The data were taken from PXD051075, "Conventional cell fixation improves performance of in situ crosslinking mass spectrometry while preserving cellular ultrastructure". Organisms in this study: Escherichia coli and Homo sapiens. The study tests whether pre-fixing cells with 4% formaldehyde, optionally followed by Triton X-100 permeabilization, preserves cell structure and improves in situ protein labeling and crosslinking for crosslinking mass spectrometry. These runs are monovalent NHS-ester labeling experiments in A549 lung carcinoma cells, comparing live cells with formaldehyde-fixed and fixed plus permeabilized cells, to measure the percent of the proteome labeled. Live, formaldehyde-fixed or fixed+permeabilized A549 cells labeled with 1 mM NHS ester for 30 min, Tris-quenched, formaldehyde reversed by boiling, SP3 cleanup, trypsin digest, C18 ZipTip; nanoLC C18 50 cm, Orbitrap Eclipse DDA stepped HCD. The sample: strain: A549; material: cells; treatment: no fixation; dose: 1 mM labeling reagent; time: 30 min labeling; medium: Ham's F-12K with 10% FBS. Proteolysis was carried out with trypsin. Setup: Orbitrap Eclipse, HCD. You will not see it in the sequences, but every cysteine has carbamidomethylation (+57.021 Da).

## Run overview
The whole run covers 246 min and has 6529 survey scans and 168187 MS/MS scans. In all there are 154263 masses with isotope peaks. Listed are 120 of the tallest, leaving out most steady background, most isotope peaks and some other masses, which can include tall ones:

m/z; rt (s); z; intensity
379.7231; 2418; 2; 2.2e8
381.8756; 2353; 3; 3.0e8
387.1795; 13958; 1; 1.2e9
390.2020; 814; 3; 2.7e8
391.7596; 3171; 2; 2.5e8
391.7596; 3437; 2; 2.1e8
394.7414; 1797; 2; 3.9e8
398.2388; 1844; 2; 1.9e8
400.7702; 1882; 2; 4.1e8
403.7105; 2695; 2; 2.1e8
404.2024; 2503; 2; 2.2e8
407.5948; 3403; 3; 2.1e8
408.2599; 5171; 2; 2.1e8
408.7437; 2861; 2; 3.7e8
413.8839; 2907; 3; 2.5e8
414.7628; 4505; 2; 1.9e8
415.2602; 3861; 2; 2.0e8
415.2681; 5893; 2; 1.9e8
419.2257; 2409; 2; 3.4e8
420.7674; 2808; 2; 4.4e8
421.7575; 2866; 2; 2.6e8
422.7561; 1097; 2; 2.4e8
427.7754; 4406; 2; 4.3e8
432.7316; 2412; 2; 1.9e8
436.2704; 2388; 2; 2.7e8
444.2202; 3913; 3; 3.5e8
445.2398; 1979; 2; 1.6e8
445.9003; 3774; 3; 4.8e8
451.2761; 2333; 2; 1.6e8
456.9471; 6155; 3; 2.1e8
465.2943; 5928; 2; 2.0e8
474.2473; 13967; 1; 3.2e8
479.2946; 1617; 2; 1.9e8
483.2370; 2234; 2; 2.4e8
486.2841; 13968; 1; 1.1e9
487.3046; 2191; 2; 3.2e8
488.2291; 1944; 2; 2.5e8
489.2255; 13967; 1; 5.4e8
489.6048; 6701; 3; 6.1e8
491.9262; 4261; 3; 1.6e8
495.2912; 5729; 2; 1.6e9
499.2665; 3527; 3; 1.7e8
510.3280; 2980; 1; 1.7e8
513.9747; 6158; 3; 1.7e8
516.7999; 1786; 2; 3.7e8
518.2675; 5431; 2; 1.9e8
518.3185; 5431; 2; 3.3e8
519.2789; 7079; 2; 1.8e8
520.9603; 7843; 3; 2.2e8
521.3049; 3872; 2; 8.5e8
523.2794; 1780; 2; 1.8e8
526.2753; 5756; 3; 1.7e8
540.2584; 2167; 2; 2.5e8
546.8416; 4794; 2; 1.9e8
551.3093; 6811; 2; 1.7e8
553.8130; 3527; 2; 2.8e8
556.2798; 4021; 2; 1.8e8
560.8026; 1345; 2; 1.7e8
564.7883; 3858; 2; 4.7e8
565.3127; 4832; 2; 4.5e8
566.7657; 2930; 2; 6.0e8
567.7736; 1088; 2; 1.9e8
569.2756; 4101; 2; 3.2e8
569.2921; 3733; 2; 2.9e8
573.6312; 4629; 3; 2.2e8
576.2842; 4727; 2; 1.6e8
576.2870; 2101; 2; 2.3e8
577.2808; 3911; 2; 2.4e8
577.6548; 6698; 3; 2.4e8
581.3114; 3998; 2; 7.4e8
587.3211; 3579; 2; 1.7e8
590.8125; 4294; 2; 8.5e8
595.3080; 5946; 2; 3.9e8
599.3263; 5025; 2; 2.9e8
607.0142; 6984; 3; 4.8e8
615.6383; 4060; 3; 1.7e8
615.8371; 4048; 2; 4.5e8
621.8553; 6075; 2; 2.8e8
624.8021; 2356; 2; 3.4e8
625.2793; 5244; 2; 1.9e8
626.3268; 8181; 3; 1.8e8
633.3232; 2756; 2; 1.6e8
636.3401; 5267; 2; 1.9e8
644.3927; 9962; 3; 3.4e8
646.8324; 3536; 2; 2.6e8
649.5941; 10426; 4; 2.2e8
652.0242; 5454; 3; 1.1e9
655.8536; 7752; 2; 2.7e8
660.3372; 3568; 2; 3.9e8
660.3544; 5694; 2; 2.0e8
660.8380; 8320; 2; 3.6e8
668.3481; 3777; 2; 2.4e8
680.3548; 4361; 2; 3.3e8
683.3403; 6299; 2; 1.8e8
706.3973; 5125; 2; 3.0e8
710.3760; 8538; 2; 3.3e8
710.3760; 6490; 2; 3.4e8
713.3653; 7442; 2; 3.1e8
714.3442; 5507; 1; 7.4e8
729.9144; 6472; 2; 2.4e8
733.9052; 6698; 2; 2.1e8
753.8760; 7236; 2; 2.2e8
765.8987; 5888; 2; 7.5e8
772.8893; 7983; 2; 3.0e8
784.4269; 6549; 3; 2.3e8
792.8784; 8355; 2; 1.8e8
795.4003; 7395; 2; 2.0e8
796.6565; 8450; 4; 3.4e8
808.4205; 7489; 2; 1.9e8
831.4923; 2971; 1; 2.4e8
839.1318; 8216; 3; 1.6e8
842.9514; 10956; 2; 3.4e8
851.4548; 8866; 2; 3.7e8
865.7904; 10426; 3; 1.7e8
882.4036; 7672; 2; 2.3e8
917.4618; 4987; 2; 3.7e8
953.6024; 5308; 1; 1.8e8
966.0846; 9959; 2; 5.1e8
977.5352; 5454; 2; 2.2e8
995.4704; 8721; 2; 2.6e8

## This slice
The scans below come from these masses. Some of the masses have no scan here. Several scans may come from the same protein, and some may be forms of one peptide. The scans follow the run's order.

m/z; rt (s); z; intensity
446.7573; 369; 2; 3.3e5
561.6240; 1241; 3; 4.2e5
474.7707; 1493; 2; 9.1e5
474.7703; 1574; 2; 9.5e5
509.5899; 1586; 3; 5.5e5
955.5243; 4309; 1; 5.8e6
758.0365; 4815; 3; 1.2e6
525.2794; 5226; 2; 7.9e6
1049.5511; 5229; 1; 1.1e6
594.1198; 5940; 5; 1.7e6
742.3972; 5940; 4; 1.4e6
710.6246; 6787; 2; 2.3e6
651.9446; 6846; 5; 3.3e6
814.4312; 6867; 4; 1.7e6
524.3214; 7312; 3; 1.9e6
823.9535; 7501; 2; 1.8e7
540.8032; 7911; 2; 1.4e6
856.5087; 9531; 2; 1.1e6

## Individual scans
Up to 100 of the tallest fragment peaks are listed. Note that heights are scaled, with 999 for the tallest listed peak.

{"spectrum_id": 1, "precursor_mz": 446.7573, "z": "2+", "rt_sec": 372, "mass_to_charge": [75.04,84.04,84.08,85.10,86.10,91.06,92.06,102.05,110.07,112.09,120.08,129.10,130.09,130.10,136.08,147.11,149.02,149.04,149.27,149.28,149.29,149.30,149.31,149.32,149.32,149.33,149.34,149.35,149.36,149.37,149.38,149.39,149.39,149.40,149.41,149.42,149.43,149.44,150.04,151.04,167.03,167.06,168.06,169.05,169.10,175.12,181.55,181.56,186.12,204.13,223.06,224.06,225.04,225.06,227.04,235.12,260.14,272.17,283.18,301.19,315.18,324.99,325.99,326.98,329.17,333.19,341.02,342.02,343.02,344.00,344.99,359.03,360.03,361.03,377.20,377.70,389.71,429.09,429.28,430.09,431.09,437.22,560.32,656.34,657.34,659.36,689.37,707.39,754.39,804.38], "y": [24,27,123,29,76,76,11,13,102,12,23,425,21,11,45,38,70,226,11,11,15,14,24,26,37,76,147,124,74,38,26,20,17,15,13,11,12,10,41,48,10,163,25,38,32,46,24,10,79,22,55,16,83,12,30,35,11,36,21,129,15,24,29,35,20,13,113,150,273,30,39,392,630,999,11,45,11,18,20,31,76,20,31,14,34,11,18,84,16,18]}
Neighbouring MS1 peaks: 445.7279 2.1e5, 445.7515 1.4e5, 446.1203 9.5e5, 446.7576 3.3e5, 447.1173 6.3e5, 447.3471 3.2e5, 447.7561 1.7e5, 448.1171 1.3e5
Top candidate: GKFMKPGK
Posterior probability: 90%
Next best: none in contention
Source protein: Large ribosomal subunit protein eL27 (RPL27, P61353)
Peak assignments:
129.10,y1-H2O
301.19,y3
84.08,immonium K-NH3
707.39,y6
186.12,b2
147.11,y1
169.10,b2-NH3
560.32,y5
120.08,immonium F
204.13,y2
130.09,y1-NH3
283.18,y3-H2O
429.28,y4
315.18,b3-H2O
333.19,b3

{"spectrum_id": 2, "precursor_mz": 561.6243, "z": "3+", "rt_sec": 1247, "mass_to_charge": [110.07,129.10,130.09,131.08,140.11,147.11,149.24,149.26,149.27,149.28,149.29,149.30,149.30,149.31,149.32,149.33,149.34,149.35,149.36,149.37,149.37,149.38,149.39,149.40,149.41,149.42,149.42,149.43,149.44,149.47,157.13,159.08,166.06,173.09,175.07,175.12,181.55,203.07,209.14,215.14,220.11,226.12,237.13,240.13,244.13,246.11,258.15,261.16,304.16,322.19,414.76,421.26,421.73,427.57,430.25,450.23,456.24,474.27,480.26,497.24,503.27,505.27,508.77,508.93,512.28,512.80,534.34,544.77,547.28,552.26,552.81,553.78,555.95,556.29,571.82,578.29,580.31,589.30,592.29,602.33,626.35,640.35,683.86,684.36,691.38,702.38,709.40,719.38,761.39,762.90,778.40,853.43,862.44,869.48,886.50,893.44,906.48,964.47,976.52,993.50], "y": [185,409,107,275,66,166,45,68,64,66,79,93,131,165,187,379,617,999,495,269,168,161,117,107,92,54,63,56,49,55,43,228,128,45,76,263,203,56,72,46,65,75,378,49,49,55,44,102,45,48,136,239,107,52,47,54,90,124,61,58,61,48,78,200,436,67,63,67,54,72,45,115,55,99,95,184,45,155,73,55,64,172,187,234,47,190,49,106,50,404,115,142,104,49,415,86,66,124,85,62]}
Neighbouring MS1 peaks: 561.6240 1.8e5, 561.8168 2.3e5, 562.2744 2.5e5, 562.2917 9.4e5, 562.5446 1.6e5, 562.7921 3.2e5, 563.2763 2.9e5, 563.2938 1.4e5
Top candidate: SASASHQADIK[Propionyl]EARR
Posterior probability: 80%
Next best: none in contention
Source protein: Delta(14)-sterol reductase LBR (LBR, Q14739), if the peptide is right
Peak assignments:
762.90,y13(2+)
131.08,a2
175.12,y1
684.36,y11(2+) 13C
159.08,b2
508.93,y13(3+)
683.86,y11(2+)
110.07,immonium H
640.35,y10(2+)
414.76,y6(2+)
719.38,y12(2+)
556.29,prec-NH3(3+) 13C
571.82,y9(2+)
246.11,b3
555.95,prec-NH3(3+)

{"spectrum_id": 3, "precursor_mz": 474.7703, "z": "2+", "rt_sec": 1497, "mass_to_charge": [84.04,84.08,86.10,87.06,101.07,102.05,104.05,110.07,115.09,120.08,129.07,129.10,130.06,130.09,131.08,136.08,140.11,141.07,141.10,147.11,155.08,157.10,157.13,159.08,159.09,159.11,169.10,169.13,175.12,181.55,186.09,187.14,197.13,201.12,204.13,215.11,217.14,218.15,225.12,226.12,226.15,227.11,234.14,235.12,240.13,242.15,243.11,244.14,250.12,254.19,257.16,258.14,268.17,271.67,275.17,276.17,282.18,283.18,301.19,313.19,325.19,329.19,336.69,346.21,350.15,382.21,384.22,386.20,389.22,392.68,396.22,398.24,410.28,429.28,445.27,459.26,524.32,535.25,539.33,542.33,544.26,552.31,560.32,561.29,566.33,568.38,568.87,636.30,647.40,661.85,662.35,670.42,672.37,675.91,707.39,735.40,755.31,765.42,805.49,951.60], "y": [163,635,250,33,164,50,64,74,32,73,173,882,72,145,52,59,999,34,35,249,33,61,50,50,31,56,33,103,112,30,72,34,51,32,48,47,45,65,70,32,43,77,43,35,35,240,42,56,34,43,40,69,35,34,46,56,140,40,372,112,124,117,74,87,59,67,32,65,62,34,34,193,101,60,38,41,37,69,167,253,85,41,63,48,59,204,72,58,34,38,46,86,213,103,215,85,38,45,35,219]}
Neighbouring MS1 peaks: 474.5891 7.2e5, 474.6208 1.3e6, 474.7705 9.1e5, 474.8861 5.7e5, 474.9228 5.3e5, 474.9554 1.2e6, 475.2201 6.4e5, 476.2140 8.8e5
Relative to scan 1, the neutral mass is about 56.03 Da heavier. Shared peaks include scan 1's y1, y2, y3, y4, y5 and y6. Shifted by that mass: scan 1's b2 to 242.15, b3 to 389.22.
Top candidate: GK[Propionyl]FMKPGK
Posterior probability: 90%
Next best: none in contention
Source protein: Large ribosomal subunit protein eL27 (RPL27, P61353)
Peak assignments:
129.10,y1-H2O
84.08,immonium K-NH3
301.19,y3
147.11,y1
242.15,b2
707.39,y6
130.09,y1-NH3
120.08,immonium F
225.12,b2-NH3
104.05,immonium M
560.32,y5
389.22,b3
429.28,y4
204.13,y2
283.18,y3-H2O

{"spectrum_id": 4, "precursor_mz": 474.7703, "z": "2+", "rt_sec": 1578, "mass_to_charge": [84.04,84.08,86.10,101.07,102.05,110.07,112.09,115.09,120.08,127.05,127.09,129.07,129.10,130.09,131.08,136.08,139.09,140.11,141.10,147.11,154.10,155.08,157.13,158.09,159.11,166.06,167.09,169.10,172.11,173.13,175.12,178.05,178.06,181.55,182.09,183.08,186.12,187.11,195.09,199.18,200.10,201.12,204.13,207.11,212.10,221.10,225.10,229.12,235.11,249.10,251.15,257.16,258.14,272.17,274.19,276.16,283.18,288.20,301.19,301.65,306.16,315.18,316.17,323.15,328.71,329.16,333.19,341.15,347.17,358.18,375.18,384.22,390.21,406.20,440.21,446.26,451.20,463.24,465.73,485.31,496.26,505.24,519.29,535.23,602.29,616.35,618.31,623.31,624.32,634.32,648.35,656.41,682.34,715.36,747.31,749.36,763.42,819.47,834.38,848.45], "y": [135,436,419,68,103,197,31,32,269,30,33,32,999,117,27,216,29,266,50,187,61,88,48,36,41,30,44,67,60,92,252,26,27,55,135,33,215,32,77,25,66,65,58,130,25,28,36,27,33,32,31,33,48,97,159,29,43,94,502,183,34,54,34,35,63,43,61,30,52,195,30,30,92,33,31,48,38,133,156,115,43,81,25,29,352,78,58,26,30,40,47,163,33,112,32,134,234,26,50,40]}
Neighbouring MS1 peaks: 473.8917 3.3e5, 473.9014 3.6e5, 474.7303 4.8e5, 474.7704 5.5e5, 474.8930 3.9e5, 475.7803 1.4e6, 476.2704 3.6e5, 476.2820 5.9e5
The same precursor as scan 3. A modification may sit on another residue here, which would move the fragments between the two sites. The peaks in common include scan 3's y1, y2 and y3.
Top candidate: GKFMK[Propionyl]PGK
Posterior probability: 90%
Next best: none in contention
Source protein: Large ribosomal subunit protein eL27 (RPL27, P61353)
Peak assignments:
129.10,y1-H2O
301.19,y3
84.08,immonium K-NH3
120.08,immonium F
763.42,y6
186.12,b2
147.11,y1
463.24,FMK[Propionyl] internal
130.09,y1-NH3
485.31,y4
616.35,y5
169.10,b2-NH3
333.19,b3
204.13,y2
315.18,b3-H2O
446.26,y7(2+)
648.35,b5
283.18,y3-H2O
316.17,b3-NH3
187.11,y2-NH3

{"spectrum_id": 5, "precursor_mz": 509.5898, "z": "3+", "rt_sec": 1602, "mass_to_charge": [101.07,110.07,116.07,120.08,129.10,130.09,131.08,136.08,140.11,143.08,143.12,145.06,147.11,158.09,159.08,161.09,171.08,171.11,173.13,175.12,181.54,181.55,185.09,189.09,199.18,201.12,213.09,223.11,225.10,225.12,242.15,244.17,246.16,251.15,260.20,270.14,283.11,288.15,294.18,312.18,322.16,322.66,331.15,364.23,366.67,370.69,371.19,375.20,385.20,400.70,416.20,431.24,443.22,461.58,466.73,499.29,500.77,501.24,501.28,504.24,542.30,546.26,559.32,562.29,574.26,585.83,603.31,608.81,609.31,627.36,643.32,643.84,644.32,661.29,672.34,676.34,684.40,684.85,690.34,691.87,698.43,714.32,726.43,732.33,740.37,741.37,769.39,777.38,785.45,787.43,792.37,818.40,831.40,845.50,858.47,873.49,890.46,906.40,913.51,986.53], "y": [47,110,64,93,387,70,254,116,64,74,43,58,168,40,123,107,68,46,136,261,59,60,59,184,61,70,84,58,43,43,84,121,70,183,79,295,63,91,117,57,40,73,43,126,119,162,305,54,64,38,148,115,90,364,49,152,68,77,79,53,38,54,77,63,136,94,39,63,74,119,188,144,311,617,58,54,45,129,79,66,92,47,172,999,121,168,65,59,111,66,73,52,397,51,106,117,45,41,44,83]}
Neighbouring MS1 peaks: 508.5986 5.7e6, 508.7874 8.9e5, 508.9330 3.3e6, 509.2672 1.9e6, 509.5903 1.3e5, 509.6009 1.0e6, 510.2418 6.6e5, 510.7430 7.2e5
Top candidate: SASASHQADIK[Propionyl]EAR
Posterior probability: 40%
Next best: none in contention
Source protein: Delta(14)-sterol reductase LBR (LBR, Q14739), if the peptide is right
Peak assignments:
175.12,y1
131.08,a2
684.85,y12(2+)
159.08,b2
110.07,immonium H
858.47,y7
986.53,y8
559.32,y4
246.16,y2
787.43,y6
562.29,y9(2+)
375.20,y3
101.07,immonium Q
158.09,y1-NH3
542.30,y4-NH3

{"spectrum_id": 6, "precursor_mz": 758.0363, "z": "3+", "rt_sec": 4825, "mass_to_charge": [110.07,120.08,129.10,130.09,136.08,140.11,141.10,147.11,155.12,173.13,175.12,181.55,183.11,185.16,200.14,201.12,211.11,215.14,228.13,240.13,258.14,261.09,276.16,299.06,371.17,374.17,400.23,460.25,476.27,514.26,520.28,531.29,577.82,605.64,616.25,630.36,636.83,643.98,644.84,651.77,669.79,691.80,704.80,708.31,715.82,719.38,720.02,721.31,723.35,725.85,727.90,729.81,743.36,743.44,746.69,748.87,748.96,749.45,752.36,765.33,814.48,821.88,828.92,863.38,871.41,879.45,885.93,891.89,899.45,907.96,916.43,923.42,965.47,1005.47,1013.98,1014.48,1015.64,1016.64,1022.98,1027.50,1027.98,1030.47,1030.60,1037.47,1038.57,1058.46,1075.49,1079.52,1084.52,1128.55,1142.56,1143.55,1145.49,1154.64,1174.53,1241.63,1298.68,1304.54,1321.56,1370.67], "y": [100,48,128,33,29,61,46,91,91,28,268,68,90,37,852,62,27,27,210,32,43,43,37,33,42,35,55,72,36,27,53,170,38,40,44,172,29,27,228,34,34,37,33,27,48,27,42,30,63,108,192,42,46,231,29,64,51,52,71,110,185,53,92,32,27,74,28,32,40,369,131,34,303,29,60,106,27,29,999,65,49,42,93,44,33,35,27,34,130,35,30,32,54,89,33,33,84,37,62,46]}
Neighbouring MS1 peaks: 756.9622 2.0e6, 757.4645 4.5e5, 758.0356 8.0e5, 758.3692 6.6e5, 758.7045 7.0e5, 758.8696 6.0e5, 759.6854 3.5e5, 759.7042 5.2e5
Top candidate: NIDDGTSDRPYSHALVAGIDR
Posterior probability: 99%
Next best: none in contention
Source protein: Large ribosomal subunit protein eL27 (RPL27, P61353)
Peak assignments:
1022.98,y19(2+)
200.14,a2
907.96,y17(2+)
965.47,y18(2+)
175.12,y1
743.44,y7
228.13,b2
727.90,y13(2+)
814.48,y8
630.36,y6
531.29,y5
765.33,b14(2+)
1014.48,y19-NH3(2+)
110.07,immonium H
828.92,y15(2+)
1298.68,y12
879.45,y16(2+)
460.25,y4
752.36,prec-NH3(3+)
1321.56,b12
1013.98,y19-H2O(2+)
821.88,b15(2+)
616.25,b6
720.02,y20(3+)
729.81,b13(2+)
899.45,y17-NH3(2+)
1304.54,b12-NH3
476.27,y9(2+)
1079.52,y20(2+)
1038.57,y10
136.08,immonium Y
211.11,b2-NH3
871.41,b16(2+)
514.26,y5-NH3
643.98,y18(3+)
719.38,y13-NH3(2+)
Apparently also in the isolation window: EMILNPEGDVNSAK/2 at m/z 758.87, with y1 147.11, b2 261.09, b3 374.17, y9 916.43, y10 1030.47, y11 1143.55

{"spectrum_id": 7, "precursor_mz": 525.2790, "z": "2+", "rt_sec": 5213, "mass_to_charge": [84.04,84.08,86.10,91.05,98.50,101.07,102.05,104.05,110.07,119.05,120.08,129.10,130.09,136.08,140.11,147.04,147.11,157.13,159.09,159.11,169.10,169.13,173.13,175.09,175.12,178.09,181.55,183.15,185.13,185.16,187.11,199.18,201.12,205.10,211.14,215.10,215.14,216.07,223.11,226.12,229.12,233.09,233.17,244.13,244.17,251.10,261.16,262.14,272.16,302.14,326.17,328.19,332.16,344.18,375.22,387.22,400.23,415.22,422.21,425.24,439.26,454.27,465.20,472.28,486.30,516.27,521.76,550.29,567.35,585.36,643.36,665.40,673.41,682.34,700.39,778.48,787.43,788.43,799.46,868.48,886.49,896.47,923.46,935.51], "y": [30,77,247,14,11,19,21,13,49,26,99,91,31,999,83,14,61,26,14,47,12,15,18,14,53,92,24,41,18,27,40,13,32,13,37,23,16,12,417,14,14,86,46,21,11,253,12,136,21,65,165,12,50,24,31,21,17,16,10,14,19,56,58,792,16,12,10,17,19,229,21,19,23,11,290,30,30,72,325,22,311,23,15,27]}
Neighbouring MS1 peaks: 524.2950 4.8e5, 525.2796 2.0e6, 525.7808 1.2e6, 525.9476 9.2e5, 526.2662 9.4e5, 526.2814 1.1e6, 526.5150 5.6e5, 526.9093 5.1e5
Top candidate: YSVDIPLDK
Posterior probability: 99%
Next best: none in contention
Source protein: Large ribosomal subunit protein eL27 (RPL27, P61353)
Peak assignments:
136.08,immonium Y
472.28,y4
223.11,a2
799.46,y7
886.49,y8
700.39,y6
251.10,b2
86.10,immonium L/I
585.36,y5
326.17,DIP internal
262.14,y2
129.10,y1-H2O
233.09,b2-H2O
84.08,immonium K-NH3
302.14,SVD internal
147.11,y1
465.20,b4
454.27,y4-H2O
332.16,b3-H2O
159.11,SV-CO internal
183.15,IP-CO internal
187.11,SV internal
211.14,IP internal
201.12,DI-CO internal
375.22,y3
130.09,y1-NH3
215.10,VD internal
868.48,y8-H2O
244.13,y2-H2O
439.26,DIPL internal
567.35,y5-H2O
400.23,y7(2+)
415.22,SVDI internal
229.12,DI internal
425.24,VDIP internal
516.27,prec-H2O(2+)
169.10,SV-H2O internal
328.19,VDI internal

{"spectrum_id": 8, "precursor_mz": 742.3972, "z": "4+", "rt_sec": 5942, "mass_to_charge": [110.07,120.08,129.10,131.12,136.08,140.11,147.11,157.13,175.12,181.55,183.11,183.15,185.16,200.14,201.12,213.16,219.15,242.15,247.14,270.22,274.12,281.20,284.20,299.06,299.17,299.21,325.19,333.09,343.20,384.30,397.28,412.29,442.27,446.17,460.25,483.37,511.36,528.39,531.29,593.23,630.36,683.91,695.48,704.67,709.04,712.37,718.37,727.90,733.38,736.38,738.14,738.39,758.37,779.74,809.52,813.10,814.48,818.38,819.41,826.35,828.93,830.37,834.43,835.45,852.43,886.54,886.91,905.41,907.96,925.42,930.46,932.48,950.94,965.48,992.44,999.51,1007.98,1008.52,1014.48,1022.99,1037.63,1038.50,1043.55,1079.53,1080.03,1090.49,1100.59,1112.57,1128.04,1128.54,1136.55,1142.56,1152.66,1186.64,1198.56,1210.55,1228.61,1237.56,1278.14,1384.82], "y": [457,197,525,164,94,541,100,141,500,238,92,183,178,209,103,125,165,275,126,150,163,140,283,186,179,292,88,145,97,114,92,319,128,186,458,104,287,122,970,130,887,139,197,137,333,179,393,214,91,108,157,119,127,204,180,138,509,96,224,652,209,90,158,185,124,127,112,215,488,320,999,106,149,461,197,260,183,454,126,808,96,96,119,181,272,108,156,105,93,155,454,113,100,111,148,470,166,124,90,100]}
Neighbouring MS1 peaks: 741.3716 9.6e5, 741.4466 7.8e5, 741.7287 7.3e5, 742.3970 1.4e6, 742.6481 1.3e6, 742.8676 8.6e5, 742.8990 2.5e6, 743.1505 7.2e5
Against scan 6, this peptide measures about 694.47 Da heavier. Shared peaks include that scan's y6, y8, y13(2+), y15(2+), y17(2+), y18(2+), y19(2+) and y20(2+). Shifted by that mass, divided by the ion's charge: that scan's b14(2+) to 1112.57 (b20(2+) here).
Top candidate: KAVIVK[Propionyl]NIDDGTSDRPYSHALVAGIDR
Posterior probability: 90%
Next best: none in contention
Source protein: Large ribosomal subunit protein eL27 (RPL27, P61353)
Peak assignments:
531.29,y5
630.36,y6
1022.99,y19(2+)
814.48,y8
175.12,y1
907.96,y17(2+)
965.48,y18(2+)
460.25,y4
110.07,immonium H
1008.52,b18(2+)
1136.55,y21(2+)
718.37,b19(3+)
412.29,b4
299.21,b3
511.36,b5
284.20,VK[Propionyl] internal
242.15,AGI internal
1080.03,y20(2+) 13C
999.51,b18-H2O(2+)
819.41,y22(3+)
727.90,y13(2+)
200.14,b2
828.93,y15(2+)
779.74,b21(3+)
695.48,b6
1079.53,y20(2+)
809.52,b7
299.17,K[Propionyl]N internal
185.16,VI-CO internal
1228.61,y22(2+)
738.14,prec-NH3(4+)
1128.54,y21-NH3(2+) 13C
281.20,b3-H2O
1014.48,y19-NH3(2+)
213.16,VI internal
852.43,y23(3+)
738.39,prec-NH3(4+) 13C
384.30,a4
1112.57,b20(2+)
483.37,a5
1152.66,b10
1037.63,b9
136.08,immonium Y
1128.04,y21-NH3(2+)
183.11,b2-NH3
397.28,IVK[Propionyl] internal
1278.14,y23(2+)

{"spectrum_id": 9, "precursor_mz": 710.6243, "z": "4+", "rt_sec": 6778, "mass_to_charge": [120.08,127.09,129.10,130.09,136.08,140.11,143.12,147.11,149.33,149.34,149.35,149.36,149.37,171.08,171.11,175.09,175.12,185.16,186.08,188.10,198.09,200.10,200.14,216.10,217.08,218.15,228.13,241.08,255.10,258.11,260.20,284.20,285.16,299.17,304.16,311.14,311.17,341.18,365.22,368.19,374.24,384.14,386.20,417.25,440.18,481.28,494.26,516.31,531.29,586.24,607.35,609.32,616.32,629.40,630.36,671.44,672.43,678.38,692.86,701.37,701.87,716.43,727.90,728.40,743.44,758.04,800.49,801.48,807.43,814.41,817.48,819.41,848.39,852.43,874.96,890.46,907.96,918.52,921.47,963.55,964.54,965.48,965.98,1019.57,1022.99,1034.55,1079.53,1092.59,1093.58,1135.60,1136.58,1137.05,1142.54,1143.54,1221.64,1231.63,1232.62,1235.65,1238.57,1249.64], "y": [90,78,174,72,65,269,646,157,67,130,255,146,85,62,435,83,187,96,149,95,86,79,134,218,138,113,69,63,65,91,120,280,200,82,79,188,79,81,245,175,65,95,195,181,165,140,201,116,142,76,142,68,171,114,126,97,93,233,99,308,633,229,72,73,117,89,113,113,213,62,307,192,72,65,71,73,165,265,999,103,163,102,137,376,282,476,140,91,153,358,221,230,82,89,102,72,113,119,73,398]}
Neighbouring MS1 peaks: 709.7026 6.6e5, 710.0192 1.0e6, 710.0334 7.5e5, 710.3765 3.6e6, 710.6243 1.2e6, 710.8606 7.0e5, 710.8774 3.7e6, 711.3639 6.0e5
Top candidate: AVIVK[Propionyl]NIDDGTSDRPYSHALVAGIDR via the M+1 peak
Posterior probability: 90%
Next best: none in contention
Source protein: Large ribosomal subunit protein eL27 (RPL27, P61353)
Peak assignments:
143.12,a2
171.11,b2
1022.99,y19(2+)
284.20,b3
386.20,y3-NH3
819.41,y22(3+)
175.12,y1
907.96,y17(2+)
531.29,y5
1079.53,y20(2+)
965.98,y18(2+) 13C
630.36,y6
743.44,y7
965.48,y18(2+)
692.86,b13(2+)
758.04,y21(3+)
728.40,y13(2+) 13C
727.90,y13(2+)
228.13,VAG internal
136.08,immonium Y
852.43,y23(3+)

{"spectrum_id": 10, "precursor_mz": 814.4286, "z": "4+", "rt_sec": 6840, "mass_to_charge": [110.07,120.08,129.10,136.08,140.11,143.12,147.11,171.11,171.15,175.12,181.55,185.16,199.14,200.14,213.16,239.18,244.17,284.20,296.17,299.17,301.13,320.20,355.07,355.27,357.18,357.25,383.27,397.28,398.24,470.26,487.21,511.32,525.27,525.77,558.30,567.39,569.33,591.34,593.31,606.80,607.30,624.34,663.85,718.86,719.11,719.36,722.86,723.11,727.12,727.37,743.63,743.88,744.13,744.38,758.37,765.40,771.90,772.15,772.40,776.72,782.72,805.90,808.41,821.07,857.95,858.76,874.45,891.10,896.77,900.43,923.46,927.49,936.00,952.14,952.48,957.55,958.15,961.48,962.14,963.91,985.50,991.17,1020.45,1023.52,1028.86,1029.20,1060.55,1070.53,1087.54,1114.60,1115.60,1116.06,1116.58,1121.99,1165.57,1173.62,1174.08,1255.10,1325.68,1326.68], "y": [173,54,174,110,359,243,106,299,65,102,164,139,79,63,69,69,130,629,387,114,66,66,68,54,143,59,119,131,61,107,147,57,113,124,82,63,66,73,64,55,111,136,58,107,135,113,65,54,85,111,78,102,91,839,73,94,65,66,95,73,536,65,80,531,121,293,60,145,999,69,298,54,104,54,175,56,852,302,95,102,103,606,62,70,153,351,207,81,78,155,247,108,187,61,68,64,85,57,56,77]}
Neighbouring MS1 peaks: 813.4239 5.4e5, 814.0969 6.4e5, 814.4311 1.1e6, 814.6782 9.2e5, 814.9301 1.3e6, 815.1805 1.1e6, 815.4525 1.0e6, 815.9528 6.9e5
Top candidate: AVIVK[Propionyl]NIDDGTSDRPYSHALVAGIDRYPR
Posterior probability: 40%
Next best: none in contention
Source protein: Large ribosomal subunit protein eL27 (RPL27, P61353), if the peptide is right
Peak assignments:
896.77,y24(3+)
958.15,y25(3+)
744.38,y20(3+)
284.20,b3
991.17,y26(3+)
782.72,y21(3+)
821.07,y22(3+)
296.17,y4(2+)
1029.20,y27(3+) 13C
171.11,b2
858.76,y23(3+)
143.12,a2
110.07,immonium H
1028.86,y27(3+)
357.18,AGID internal
185.16,VI-CO internal
624.34,y16(3+)
397.28,IVK[Propionyl] internal
857.95,y15(2+)
383.27,b4
299.17,K[Propionyl]N internal
136.08,immonium Y
1116.06,y20(2+)
936.00,y16(2+)
175.12,y1
743.88,y26(4+) 13C
772.40,y27(4+) 13C2
744.13,y26(4+) 13C2
743.63,y26(4+)
591.34,y4
213.16,VI internal
772.15,y27(4+) 13C
771.90,y27(4+)
567.39,b5
398.24,VK[Propionyl]N internal
511.32,IVK[Propionyl]N internal
355.27,a4
927.49,y16-NH3(2+)

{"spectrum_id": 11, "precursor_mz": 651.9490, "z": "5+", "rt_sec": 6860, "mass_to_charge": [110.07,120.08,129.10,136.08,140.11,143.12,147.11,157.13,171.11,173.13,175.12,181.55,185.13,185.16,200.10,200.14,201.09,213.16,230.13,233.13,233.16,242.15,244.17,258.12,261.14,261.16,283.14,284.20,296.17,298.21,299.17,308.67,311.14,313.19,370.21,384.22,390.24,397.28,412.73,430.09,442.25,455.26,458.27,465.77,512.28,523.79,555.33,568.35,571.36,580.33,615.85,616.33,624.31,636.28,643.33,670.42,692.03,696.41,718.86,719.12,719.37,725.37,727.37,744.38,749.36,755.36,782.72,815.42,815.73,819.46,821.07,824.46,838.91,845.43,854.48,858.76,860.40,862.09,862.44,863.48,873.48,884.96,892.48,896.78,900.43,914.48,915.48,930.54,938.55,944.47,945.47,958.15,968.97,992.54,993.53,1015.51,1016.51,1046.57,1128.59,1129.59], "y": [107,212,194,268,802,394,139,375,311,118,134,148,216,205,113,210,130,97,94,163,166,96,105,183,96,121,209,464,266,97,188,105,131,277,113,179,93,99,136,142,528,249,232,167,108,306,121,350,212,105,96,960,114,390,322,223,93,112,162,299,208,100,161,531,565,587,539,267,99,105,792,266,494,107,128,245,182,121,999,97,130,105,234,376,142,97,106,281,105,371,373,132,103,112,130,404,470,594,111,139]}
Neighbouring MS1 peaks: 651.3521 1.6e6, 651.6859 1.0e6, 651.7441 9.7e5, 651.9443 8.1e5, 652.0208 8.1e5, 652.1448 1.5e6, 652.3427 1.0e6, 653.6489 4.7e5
Top candidate: AVIVK[Propionyl]NIDDGTSDRPYSHALVAGIDRYPR via the M+1 peak
Posterior probability: 85%
Next best: none in contention
Source protein: Large ribosomal subunit protein eL27 (RPL27, P61353)
Peak assignments:
821.07,y22(3+)
1046.57,y9
782.72,y21(3+)
744.38,y20(3+)
284.20,b3
143.12,a2
896.78,y24(3+)
944.47,b17(2+)
171.11,b2
523.79,y9(2+)
136.08,immonium Y
296.17,y4(2+)
858.76,y23(3+)
175.12,y1
958.15,y25(3+)
110.07,immonium H
580.33,y10(2+)
725.37,y19(3+)
397.28,IVK[Propionyl] internal
615.85,y11(2+)
242.15,AGI internal

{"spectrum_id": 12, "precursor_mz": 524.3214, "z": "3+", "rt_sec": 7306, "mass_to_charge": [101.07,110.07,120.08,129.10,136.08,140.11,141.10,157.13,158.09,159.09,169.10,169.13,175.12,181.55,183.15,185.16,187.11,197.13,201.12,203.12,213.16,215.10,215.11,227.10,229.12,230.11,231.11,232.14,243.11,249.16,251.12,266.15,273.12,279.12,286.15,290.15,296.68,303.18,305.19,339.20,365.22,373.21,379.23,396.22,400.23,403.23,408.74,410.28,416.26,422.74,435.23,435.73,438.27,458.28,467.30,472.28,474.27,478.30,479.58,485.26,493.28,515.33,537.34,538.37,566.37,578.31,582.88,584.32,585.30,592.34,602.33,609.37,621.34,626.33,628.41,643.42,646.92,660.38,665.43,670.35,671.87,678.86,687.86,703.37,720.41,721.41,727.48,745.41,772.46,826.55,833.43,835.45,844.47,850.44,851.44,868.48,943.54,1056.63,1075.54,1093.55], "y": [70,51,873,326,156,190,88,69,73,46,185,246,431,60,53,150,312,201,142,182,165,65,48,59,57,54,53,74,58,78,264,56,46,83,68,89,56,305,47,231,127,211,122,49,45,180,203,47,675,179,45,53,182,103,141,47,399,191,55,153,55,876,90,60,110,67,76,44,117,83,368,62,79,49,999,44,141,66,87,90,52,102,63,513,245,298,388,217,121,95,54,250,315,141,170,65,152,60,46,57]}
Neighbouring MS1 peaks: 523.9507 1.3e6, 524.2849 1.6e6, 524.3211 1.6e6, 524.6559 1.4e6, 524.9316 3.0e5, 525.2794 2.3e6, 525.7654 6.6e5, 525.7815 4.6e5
Top candidate: FMKPGK[Propionyl]VVLVLAGR
Posterior probability: 90%
Next best: none in contention
Source protein: Large ribosomal subunit protein eL27 (RPL27, P61353)
Peak assignments:
628.41,y6
515.33,y5
120.08,immonium F
416.26,y4
175.12,y1
727.48,y7
844.47,b7
303.18,y3
251.12,a2
339.20,PGK[Propionyl] internal
745.41,b6
373.21,b6(2+)
438.27,PGK[Propionyl]V internal
422.74,b7(2+)
213.16,VL internal
943.54,b8
185.16,VL-CO internal
646.92,y12(2+)
467.30,KPGK[Propionyl] internal
826.55,y8
537.34,PGK[Propionyl]VV internal
279.12,b2
582.88,y11(2+)
232.14,y2
158.09,y1-NH3
286.15,y3-NH3
1056.63,b9
215.11,y2-NH3
472.28,b8(2+)

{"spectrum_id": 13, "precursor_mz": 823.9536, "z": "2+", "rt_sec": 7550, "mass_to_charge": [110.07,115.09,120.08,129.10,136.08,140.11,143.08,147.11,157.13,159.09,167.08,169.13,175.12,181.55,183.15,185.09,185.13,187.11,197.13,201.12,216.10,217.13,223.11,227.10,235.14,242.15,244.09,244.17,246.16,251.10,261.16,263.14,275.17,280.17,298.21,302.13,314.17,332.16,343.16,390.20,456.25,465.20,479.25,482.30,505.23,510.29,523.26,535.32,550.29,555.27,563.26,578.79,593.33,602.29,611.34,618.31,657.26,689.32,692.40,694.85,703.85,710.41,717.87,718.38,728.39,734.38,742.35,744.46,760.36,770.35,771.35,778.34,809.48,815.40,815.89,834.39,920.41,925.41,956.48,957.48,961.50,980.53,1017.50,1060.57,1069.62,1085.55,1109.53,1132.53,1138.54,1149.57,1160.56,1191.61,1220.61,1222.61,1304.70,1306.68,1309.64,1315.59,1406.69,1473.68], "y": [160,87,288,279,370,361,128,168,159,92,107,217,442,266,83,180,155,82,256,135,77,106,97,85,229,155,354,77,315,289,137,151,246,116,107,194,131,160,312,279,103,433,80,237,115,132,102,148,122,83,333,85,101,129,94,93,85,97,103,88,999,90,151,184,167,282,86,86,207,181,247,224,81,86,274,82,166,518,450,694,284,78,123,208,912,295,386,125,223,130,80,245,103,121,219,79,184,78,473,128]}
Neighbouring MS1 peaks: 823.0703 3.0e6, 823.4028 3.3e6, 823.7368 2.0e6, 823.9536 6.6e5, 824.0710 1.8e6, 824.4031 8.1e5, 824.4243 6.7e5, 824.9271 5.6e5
Top candidate: YSVDIPLDK[Propionyl]TVVNK
Posterior probability: 40%
Next best: none in contention
Source protein: Large ribosomal subunit protein eL27 (RPL27, P61353), if the peptide is right
Peak assignments:
1069.62,y9
465.20,b4
136.08,immonium Y
251.10,b2
129.10,y1-H2O
147.11,y1
332.16,b3-H2O
535.32,y9(2+)
261.16,y2
223.11,a2
744.46,y6

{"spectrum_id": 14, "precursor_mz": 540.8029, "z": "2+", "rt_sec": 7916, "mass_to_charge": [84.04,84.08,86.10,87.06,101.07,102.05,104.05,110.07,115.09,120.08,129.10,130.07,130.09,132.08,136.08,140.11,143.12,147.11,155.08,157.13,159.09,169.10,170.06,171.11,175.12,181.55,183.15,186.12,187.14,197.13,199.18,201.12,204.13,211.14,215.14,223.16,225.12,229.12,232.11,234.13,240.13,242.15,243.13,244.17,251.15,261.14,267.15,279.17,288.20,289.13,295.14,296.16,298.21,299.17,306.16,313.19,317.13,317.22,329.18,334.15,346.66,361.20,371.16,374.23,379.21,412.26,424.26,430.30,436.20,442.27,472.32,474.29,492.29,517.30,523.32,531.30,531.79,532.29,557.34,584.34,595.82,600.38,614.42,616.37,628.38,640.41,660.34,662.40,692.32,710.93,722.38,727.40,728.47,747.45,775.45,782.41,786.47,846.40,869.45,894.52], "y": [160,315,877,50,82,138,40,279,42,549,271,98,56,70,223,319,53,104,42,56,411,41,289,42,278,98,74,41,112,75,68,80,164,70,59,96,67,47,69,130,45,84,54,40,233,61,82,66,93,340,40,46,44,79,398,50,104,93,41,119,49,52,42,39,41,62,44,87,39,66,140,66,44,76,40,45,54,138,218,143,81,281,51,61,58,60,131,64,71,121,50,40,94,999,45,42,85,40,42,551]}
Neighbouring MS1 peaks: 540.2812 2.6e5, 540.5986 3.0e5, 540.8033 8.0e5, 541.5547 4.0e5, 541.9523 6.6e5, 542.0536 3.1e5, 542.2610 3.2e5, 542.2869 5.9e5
Top candidate: WFFQK[Propionyl]LR
Posterior probability: 90%
Next best: none in contention
Source protein: Large ribosomal subunit protein eL27 (RPL27, P61353)
Peak assignments:
747.45,y5
86.10,immonium L/I
894.52,y6
120.08,immonium F
159.09,immonium W
306.16,a2
600.38,y4
175.12,y1
84.04,immonium Q-NH3
472.32,y3
532.29,prec-NH3(2+)
334.15,b2
288.20,y2
101.07,immonium Q
531.79,prec-H2O(2+)
374.23,y5(2+)

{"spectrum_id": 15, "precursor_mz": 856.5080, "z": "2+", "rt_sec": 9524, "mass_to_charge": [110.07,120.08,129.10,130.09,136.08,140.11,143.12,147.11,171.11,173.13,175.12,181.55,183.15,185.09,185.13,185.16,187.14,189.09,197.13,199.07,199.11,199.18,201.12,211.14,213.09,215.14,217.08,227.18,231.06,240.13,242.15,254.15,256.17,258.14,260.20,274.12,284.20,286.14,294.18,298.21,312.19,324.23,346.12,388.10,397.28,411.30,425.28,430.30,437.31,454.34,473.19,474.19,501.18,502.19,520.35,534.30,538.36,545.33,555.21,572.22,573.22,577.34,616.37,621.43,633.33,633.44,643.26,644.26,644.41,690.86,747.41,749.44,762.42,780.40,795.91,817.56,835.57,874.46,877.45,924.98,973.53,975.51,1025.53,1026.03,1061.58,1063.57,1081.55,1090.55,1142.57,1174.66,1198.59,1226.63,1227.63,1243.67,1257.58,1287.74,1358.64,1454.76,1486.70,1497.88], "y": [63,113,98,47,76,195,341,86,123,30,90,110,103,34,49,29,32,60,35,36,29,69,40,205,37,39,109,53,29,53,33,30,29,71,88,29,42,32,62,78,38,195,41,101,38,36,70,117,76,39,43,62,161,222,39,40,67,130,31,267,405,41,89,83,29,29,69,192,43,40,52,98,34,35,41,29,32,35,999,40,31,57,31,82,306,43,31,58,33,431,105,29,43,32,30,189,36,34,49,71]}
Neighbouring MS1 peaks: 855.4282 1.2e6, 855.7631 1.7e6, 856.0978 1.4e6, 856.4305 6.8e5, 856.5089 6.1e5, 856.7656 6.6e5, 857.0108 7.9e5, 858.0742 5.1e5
Top candidate: LTPLILK[Propionyl]PFGNSISR
Posterior probability: 90%
Next best: none in contention
Source protein: Delta(14)-sterol reductase LBR (LBR, Q14739)
Peak assignments:
877.45,y8
1174.66,y10
1061.58,y9
324.23,PLI internal
1287.74,y11
120.08,immonium F
749.44,y13(2+)
175.12,y1
621.43,PLILK[Propionyl] internal
437.31,PLIL internal
1497.88,y13
425.28,b4
538.36,b5
294.18,b3-H2O
284.20,a3
215.14,b2
520.35,b5-H2O
312.19,b3
397.28,a4
411.30,ILK[Propionyl] internal
197.13,b2-H2O
780.40,y7
835.57,b7
187.14,a2
817.56,b7-H2O
633.44,b6-H2O
633.33,y6

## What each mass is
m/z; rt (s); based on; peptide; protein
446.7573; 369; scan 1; GKFMKPGK; RPL27
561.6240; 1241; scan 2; SASASHQADIK[Propionyl]EARR (uncertain); LBR, if the peptide is right
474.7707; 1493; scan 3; GK[Propionyl]FMKPGK; RPL27
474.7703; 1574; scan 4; GKFMK[Propionyl]PGK; RPL27
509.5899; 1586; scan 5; SASASHQADIK[Propionyl]EAR (only a guess); LBR, if the peptide is right
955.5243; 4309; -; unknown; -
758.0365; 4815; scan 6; NIDDGTSDRPYSHALVAGIDR; RPL27
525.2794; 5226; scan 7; YSVDIPLDK; RPL27
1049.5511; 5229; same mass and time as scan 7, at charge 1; YSVDIPLDK; RPL27
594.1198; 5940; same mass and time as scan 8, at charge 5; KAVIVK[Propionyl]NIDDGTSDRPYSHALVAGIDR; RPL27
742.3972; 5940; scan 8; KAVIVK[Propionyl]NIDDGTSDRPYSHALVAGIDR; RPL27
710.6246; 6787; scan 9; AVIVK[Propionyl]NIDDGTSDRPYSHALVAGIDR via the M+1 peak; RPL27
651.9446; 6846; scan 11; AVIVK[Propionyl]NIDDGTSDRPYSHALVAGIDRYPR via the M+1 peak; RPL27
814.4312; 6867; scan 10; AVIVK[Propionyl]NIDDGTSDRPYSHALVAGIDRYPR (only a guess); RPL27, if the peptide is right
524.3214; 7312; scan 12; FMKPGK[Propionyl]VVLVLAGR; RPL27
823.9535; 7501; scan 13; YSVDIPLDK[Propionyl]TVVNK (only a guess); RPL27, if the peptide is right
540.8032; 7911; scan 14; WFFQK[Propionyl]LR; RPL27
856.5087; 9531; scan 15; LTPLILK[Propionyl]PFGNSISR; LBR

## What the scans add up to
- Scans 1, 3, 4, 6, 7, 8, 9, 11, 12 and 14: 8 peptides of Large ribosomal subunit protein eL27 (RPL27, P61353). These scans cover residues 2-17, 22-51, 85-93 and 129-135 of its 136 residues. Scans 10 and 13 may belong here too.